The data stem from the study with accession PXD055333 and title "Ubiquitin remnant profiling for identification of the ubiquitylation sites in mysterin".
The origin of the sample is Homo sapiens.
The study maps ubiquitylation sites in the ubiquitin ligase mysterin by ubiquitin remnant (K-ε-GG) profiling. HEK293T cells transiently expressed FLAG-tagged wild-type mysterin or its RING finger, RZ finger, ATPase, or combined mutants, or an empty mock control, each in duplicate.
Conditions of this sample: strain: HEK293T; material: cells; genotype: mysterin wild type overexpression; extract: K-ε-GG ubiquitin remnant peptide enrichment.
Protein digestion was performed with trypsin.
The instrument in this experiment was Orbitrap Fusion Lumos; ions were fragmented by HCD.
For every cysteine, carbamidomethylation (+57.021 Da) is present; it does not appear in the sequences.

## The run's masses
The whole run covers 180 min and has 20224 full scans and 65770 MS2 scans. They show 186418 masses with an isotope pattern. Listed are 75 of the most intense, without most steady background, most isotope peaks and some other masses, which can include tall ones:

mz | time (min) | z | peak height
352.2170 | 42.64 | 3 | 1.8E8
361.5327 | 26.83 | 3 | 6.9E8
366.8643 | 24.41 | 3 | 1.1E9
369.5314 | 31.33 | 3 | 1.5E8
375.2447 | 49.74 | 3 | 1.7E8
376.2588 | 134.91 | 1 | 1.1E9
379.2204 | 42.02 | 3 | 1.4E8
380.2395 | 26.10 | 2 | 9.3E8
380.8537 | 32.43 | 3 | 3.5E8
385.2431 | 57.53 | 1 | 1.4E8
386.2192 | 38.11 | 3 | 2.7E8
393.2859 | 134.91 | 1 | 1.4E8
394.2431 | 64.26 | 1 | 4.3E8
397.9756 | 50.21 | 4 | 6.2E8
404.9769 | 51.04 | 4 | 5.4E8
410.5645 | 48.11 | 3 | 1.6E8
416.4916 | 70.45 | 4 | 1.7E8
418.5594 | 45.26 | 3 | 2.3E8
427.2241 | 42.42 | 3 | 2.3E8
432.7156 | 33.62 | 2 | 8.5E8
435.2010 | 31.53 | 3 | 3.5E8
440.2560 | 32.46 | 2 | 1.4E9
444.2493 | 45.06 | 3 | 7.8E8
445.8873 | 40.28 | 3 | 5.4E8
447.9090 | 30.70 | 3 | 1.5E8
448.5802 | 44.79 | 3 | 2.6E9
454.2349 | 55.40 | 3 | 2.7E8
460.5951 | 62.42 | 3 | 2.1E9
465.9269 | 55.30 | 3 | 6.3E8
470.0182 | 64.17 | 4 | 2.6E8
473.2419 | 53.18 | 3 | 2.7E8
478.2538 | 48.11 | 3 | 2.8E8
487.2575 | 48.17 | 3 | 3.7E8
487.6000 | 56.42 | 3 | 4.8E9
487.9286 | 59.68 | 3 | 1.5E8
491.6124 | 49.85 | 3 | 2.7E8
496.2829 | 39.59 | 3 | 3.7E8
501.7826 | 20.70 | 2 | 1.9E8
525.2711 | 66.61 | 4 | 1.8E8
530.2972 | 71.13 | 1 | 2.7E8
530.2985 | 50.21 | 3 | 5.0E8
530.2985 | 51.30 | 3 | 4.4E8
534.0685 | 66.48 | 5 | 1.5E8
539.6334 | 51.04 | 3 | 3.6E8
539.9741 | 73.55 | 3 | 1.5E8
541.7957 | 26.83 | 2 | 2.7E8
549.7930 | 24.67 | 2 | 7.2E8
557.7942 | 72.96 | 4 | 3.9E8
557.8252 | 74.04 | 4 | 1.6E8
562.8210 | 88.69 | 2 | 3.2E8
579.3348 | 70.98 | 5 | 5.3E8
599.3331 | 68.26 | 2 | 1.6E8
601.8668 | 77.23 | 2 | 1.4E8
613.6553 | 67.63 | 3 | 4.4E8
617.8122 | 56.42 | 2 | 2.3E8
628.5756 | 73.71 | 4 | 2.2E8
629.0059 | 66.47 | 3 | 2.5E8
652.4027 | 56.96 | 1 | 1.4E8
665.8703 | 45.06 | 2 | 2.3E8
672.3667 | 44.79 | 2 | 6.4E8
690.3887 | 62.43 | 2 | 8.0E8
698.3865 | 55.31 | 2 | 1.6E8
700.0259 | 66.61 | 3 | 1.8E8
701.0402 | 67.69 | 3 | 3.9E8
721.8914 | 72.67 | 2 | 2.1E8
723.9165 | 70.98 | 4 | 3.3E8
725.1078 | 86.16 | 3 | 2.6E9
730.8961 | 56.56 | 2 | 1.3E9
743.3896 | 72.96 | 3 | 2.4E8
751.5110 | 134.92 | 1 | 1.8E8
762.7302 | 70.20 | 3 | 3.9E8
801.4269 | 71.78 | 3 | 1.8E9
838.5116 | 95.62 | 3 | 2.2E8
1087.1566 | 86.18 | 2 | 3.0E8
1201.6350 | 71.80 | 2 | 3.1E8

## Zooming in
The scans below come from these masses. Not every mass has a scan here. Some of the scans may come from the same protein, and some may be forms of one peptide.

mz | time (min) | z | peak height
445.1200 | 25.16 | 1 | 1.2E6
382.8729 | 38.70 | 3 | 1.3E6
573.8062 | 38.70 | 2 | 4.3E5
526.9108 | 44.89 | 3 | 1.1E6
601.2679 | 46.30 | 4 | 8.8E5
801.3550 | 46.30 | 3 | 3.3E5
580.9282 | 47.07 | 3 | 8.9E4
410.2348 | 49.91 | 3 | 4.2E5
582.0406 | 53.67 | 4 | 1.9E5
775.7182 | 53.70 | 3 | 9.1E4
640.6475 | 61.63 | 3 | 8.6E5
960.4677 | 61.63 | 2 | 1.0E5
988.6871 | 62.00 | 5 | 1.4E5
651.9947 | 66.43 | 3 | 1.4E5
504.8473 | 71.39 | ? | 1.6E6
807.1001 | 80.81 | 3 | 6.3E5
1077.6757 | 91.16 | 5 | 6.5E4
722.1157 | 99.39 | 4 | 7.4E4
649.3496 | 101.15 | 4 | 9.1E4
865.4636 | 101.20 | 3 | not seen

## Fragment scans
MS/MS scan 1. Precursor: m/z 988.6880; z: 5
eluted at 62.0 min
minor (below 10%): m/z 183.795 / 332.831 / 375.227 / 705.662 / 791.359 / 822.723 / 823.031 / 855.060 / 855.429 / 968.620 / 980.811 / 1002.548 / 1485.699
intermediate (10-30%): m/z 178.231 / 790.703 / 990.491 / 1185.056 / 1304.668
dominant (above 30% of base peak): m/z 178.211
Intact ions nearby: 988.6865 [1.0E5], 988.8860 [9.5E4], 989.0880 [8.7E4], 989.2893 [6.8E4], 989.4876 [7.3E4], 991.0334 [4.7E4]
Top hit: no peptide assigned

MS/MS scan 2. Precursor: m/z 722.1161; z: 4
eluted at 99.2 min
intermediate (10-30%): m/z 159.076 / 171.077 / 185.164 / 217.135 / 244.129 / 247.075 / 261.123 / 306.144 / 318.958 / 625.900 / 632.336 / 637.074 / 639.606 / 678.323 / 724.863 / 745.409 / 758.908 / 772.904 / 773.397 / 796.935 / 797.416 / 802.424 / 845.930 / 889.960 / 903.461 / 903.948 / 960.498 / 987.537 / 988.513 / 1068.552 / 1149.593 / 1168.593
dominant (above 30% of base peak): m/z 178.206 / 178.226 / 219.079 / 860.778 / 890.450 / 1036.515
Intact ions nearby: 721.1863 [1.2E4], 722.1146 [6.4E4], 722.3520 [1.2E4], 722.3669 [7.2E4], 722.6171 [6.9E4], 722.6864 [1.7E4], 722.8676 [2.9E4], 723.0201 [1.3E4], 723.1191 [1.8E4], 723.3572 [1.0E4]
Top hit: SAFPFSDK[+114.0429]LGELSDKIGSTIDDTISK
Reliability: 80%
Next best: SAFPFSDKLGELSDK[+114.0429]IGSTIDDTISK - 10%
Positional isomers that this scan does not fully resolve.
Marked peaks, assuming the first: b2 at 159.076; b3 at 306.144; y6 at 678.323; y7-H2O at 773.397; y15++ at 796.935; y23+++ at 860.778; y17++ at 889.960; y10 at 1036.515; y11 at 1149.593; y21++ at 1168.593

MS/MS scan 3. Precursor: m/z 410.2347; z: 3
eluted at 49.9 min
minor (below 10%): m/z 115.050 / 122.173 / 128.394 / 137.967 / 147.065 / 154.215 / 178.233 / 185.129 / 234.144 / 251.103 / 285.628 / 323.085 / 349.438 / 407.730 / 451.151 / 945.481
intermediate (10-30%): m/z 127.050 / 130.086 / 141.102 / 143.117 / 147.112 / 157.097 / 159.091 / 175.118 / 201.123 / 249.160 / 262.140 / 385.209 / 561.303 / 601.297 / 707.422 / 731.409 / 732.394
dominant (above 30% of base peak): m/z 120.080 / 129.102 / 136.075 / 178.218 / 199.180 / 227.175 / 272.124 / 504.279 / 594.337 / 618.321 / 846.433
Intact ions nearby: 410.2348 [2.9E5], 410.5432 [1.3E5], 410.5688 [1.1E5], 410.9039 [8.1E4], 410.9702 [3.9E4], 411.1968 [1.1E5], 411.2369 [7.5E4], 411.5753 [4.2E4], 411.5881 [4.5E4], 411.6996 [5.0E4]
Top hit: IIGVDINK[+114.0429]DK
Reliability: 99%
Marked peaks: y1-H2O at 129.102; y1-NH3 at 130.086; y1 at 147.112; a2 at 199.180; b2 at 227.175; y2 at 262.140; int. GVD at 272.124; int. IGVD at 385.209; y3 at 504.279; y4-NH3 at 601.297; y4 at 618.321; y5 at 731.409; y6 at 846.433

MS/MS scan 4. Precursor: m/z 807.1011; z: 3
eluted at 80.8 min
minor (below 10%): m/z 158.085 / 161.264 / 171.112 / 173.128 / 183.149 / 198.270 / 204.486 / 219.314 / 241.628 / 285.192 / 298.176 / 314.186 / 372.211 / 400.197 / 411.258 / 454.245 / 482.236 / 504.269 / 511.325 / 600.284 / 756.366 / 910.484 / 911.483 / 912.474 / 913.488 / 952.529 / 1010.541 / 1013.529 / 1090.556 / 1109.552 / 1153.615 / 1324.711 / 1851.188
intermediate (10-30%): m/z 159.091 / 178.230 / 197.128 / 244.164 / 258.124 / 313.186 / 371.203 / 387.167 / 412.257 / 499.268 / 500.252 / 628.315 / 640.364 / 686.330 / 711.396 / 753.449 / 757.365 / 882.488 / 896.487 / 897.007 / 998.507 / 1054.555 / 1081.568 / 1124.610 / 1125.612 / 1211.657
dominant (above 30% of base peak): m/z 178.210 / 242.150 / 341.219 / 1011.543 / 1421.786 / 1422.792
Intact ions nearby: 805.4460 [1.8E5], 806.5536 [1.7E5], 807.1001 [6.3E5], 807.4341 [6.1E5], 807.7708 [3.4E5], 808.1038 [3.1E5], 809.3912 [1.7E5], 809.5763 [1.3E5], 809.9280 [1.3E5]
Top hit: AAVAWEAGK[+114.0429]PLSIEEIEVAPPK
Reliability: 99%
Marked peaks: W immonium at 159.091; y3++ at 171.112; b3 at 242.150; y2 at 244.164; int. AW at 258.124; a4 at 285.192; int. PLS at 298.176; b4 at 313.186; y3 at 341.219; int. AGK[+114.0429] at 371.203; int. AWE at 387.167; int. PLSI at 411.258; y4 at 412.257; b5 at 499.268; y5 at 511.325; b6 at 628.315; y6 at 640.364; y13++ at 711.396; y7 at 753.449; b8 at 756.366; y8 at 882.488; y16++ at 896.487; b9 at 998.507; y9 at 1011.543; y10 at 1124.610; y10 13C at 1125.612; y11 at 1211.657; y12 at 1324.711; y13 at 1421.786; y13 13C at 1422.792

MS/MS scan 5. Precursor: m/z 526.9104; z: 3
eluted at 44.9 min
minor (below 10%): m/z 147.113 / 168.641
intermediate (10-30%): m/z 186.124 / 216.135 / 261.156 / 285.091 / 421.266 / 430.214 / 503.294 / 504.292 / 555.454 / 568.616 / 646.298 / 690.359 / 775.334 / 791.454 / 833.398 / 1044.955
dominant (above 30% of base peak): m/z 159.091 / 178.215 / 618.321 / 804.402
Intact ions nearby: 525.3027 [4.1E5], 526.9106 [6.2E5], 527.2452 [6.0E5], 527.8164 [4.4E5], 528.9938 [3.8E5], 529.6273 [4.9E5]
Top hit: SKWDEEWDK[+114.0429]NK
Reliability: 99%
Marked peaks: y1 at 147.113; W immonium at 159.091; b2 at 216.135; y2 at 261.156; y3 at 503.294; y4 at 618.321; b6 at 775.334; y5 at 804.402

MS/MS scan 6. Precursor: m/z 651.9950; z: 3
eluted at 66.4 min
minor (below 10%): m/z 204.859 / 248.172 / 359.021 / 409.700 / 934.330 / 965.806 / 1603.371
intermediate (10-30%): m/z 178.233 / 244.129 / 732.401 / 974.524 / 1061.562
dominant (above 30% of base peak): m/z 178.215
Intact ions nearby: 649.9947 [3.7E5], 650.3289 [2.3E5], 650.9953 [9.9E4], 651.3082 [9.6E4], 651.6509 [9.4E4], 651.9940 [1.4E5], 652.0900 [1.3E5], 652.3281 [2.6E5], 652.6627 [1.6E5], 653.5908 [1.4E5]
Top hit: ATNVVMNYSEIESK[+114.0429]VR
Reliability: 60%
Marked peaks: y5 at 732.401; y7 at 974.524; y8 at 1061.562

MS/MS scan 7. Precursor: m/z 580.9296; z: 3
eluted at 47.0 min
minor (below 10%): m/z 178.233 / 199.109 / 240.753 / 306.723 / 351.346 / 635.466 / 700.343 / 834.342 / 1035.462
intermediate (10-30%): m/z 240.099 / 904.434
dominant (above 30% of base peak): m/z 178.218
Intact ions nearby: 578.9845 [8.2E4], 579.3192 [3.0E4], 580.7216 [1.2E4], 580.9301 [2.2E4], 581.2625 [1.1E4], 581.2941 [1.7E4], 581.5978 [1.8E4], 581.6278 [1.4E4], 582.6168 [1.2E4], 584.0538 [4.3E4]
Top hit: EQVYDAMGEK[+114.0429]EEAK
Reliability: 55%
Marked peaks: b2-H2O at 240.099; y7 at 904.434; y8 at 1035.462

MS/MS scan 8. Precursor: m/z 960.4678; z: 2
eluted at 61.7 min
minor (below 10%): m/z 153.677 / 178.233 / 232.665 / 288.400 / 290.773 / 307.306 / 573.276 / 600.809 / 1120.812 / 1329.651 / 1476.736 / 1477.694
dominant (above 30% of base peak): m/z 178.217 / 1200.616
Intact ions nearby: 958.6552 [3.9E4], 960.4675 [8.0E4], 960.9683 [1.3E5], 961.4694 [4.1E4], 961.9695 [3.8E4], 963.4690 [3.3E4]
Top hit: GTVEGFEPADNK[+114.0429]CLLR
Reliability: 60%
Marked peaks: b6-H2O at 573.276; y9++ at 600.809; y9 at 1200.616; y10 at 1329.651; y11 at 1476.736

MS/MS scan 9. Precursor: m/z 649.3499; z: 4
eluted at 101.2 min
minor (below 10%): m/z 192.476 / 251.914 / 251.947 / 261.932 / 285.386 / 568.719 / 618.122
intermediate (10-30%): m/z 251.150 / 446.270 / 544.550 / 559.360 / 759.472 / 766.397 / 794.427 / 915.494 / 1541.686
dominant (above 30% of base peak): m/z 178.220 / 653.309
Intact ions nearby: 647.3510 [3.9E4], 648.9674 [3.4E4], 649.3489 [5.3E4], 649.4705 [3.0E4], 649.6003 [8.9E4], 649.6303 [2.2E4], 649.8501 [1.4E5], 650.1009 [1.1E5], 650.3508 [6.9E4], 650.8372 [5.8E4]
Top hit: HLVMGDIPAAVNAFQEAASLLGK[+114.0429]K
Reliability: 85%
Marked peaks: b2 at 251.150; y3 at 446.270; y4 at 559.360; b6 at 653.309; y6 at 759.472; b7 at 766.397

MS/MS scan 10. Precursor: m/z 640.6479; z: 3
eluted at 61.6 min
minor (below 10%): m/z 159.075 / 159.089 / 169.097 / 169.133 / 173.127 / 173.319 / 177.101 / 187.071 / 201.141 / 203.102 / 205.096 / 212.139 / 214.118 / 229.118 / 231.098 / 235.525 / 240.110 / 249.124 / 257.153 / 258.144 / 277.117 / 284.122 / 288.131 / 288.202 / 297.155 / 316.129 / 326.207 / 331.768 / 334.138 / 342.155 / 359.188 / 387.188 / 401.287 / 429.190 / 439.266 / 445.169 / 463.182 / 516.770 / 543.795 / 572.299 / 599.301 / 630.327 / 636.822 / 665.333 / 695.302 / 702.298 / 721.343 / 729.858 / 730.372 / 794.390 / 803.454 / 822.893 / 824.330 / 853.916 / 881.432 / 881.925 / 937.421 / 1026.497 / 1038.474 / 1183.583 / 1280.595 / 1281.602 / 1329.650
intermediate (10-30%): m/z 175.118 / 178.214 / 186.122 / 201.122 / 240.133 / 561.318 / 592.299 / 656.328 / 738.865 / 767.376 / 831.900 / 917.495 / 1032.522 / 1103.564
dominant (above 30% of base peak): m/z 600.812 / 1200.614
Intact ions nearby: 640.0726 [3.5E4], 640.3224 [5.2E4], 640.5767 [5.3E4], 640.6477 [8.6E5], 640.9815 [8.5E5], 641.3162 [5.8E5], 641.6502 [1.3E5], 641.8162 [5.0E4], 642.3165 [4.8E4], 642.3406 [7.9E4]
Top hit: GTVEGFEPADNK[+114.0429]CLLR
Reliability: 99%
Marked peaks: b2 at 159.075; int. PA at 169.097; int. TV-CO at 173.127; y1 at 175.118; int. GF-CO at 177.101; int. EG at 187.071; int. TV at 201.122; int. GF at 205.096; int. VE at 229.118; b3-H2O at 240.133; int. FE-CO at 249.124; b3 at 258.144; int. FE at 277.117; int. PAD at 284.122; y2 at 288.202; int. EGF-H2O at 316.129; int. EGF at 334.138; b4 at 387.188; y3 at 401.287; int. EGFE at 463.182; y7++ at 516.770; y4 at 561.318; y9-NH3++ at 592.299; y9++ at 600.812; y10-H2O++ at 656.328; y10++ at 665.333; b7-H2O at 702.298; y11-H2O++ at 729.858; y11++ at 738.865; y12++ at 767.376; y5 at 803.454; y13-H2O++ at 822.893; y13++ at 831.900; y14++ at 881.432; y6 at 917.495; y7 at 1032.522; y8 at 1103.564; y9-NH3 at 1183.583; y9 at 1200.614; y10 at 1329.650

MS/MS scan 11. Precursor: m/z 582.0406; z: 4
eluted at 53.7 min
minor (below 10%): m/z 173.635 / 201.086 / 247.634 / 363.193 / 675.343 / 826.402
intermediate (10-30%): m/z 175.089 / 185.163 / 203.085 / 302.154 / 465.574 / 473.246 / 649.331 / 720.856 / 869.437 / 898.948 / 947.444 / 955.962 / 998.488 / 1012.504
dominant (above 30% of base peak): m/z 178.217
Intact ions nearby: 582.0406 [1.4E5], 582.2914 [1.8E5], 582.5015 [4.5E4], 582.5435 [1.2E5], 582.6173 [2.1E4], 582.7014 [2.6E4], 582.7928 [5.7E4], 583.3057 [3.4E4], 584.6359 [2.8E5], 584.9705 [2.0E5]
Top hit: MAVLNEQVK[+114.0429]EAEGSSAEYKK
Reliability: 90%
Marked peaks: a2 at 175.089; int. EA at 201.086; b2 at 203.085; b3 at 302.154; y6++ at 363.193; y17+++ at 675.343; y12++ at 720.856; y8 at 869.437; y15++ at 898.948; y16-NH3++ at 947.444; y16++ at 955.962; y9 at 998.488; y17++ at 1012.504

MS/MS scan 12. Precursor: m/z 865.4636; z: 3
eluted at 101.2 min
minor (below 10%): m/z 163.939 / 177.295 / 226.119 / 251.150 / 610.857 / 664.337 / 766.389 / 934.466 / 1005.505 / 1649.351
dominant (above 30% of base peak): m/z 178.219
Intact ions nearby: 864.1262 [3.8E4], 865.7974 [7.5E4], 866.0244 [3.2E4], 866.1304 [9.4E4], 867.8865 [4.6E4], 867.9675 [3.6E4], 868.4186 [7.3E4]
Top hit: HLVMGDIPAAVNAFQEAASLLGK[+114.0429]K
Reliability: 55%
Marked peaks: b2 at 251.150; b7 at 766.389; b9 at 934.466; b10 at 1005.505

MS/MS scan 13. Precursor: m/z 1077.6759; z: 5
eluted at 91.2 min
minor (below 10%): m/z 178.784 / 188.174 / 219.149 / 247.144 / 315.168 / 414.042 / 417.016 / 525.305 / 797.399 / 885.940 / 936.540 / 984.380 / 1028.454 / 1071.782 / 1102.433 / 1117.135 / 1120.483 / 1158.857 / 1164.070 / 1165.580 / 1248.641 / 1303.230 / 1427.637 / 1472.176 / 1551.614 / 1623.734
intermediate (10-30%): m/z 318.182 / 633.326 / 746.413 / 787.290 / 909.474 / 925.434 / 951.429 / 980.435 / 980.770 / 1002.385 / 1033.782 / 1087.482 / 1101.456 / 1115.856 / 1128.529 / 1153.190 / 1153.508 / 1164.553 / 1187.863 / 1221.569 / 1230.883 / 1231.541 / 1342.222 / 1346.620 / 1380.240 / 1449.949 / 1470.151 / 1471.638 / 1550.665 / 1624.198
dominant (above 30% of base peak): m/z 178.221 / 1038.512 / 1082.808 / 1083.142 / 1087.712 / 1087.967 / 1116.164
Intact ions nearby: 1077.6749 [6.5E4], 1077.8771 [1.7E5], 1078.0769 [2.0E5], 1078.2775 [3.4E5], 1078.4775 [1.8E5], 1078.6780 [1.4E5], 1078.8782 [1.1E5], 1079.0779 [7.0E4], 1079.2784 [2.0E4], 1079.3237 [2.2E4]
Top hit: unassigned

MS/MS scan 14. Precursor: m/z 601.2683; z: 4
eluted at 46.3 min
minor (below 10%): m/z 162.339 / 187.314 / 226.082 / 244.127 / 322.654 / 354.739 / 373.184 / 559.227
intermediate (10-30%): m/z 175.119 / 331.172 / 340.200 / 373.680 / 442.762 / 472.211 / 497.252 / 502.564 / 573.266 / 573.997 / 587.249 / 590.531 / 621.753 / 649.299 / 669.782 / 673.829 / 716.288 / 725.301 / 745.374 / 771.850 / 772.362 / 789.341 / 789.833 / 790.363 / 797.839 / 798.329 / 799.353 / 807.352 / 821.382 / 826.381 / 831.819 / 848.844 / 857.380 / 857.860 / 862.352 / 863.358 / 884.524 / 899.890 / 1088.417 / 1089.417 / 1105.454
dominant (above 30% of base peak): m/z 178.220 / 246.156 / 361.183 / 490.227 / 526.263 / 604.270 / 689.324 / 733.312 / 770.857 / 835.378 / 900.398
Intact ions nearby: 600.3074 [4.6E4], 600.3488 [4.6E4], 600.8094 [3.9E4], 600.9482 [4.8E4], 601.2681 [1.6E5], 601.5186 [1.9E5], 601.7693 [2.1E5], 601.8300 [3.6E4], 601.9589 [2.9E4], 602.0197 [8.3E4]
Top hit: K[+114.0429]PDAYTEQLHNEEENEDAR
Reliability: 98%
Marked peaks: y1 at 175.119; y2 at 246.156; b2 at 340.200; y3 at 361.183; y4-H2O at 472.211; y4 at 490.227; b4 at 526.263; y5-NH3 at 587.249; y5 at 604.270; y10++ at 621.753; y11-NH3++ at 669.782; b5 at 689.324; y6-NH3 at 716.288; y6 at 733.312; b12++ at 770.857; b6-H2O at 772.362; b6 at 790.363; y13-H2O++ at 797.839; y13-NH3++ at 798.329; b13-H2O++ at 826.381; b13++ at 835.378; y14++ at 857.380; y7 at 862.352; y7 13C at 863.358; b14++ at 899.890; b14++ 13C at 900.398; y9-NH3 at 1088.417; y9-NH3 13C at 1089.417; y9 at 1105.454

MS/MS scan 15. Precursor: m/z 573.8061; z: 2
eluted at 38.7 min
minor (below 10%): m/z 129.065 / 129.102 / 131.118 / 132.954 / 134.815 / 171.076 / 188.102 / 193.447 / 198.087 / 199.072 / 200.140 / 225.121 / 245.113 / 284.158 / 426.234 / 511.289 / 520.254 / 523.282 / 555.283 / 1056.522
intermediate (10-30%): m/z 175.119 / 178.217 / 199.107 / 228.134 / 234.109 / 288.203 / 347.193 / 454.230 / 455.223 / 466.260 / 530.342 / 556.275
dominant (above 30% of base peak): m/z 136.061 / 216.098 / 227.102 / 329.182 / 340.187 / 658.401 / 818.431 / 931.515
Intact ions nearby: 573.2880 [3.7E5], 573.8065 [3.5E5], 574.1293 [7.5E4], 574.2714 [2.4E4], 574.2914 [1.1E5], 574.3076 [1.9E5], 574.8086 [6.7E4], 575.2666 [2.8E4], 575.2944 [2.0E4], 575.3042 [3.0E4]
Top hit: TNLCQK[+114.0429]IR
Reliability: 99%
Marked peaks: y1 at 175.119; a2 at 188.102; b2-H2O at 198.087; b2-NH3 at 199.072; int. NL-CO at 200.140; b2 at 216.098; int. NL at 228.134; y2 at 288.203; b3 at 329.182; y6++ at 466.260; y7++ at 523.282; y3 at 530.342; y4 at 658.401; y5 at 818.431; y6 at 931.515

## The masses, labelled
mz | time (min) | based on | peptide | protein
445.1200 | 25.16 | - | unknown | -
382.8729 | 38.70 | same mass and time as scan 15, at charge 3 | TNLCQK[+114.0429]IR | ADH5
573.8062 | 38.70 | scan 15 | TNLCQK[+114.0429]IR | ADH5
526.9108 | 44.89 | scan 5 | SKWDEEWDK[+114.0429]NK | CLINT1
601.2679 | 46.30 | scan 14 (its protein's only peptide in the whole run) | K[+114.0429]PDAYTEQLHNEEENEDAR | TMEM9 (rests on one peptide)
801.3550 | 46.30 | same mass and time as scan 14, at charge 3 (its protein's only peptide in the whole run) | K[+114.0429]PDAYTEQLHNEEENEDAR | TMEM9 (rests on one peptide)
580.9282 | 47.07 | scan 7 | EQVYDAMGEK[+114.0429]EEAK (uncertain) | NASP, if the peptide is right
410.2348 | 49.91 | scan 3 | IIGVDINK[+114.0429]DK | ADH5
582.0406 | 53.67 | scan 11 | MAVLNEQVK[+114.0429]EAEGSSAEYKK | NASP
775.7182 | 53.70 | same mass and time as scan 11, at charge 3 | MAVLNEQVK[+114.0429]EAEGSSAEYKK | NASP
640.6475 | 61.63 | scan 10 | GTVEGFEPADNK[+114.0429]CLLR | SRP14
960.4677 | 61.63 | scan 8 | GTVEGFEPADNK[+114.0429]CLLR (uncertain) | SRP14, if the peptide is right
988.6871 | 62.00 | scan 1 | unknown | -
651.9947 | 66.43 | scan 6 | ATNVVMNYSEIESK[+114.0429]VR (uncertain) | CLINT1, if the peptide is right
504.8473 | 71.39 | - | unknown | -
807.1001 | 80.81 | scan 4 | AAVAWEAGK[+114.0429]PLSIEEIEVAPPK | ADH5
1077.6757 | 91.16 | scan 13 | unknown | -
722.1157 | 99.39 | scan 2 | SAFPFSDK[+114.0429]LGELSDKIGSTIDDTISK (site uncertain) | CLINT1
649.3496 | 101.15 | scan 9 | HLVMGDIPAAVNAFQEAASLLGK[+114.0429]K | NASP
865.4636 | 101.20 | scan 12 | HLVMGDIPAAVNAFQEAASLLGK[+114.0429]K (uncertain) | NASP, if the peptide is right

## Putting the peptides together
- Scans 2 and 5: 2 peptides of Clathrin interactor 1 (CLINT1, Q14677). These scans cover residues 182-218 of its 625 residues. Scan 6 may belong here too.
- Scans 3, 4 and 15: 3 peptides of Alcohol dehydrogenase class-3 (ADH5, P11766). These scans cover residues 10-31, 108-115 and 219-228 of its 374 residues.
- Scans 9 and 11: 2 peptides of Nuclear autoantigenic sperm protein (NASP, P49321). These scans cover residues 53-76 and 618-637 of its 788 residues. Scans 7 and 12 may belong here too.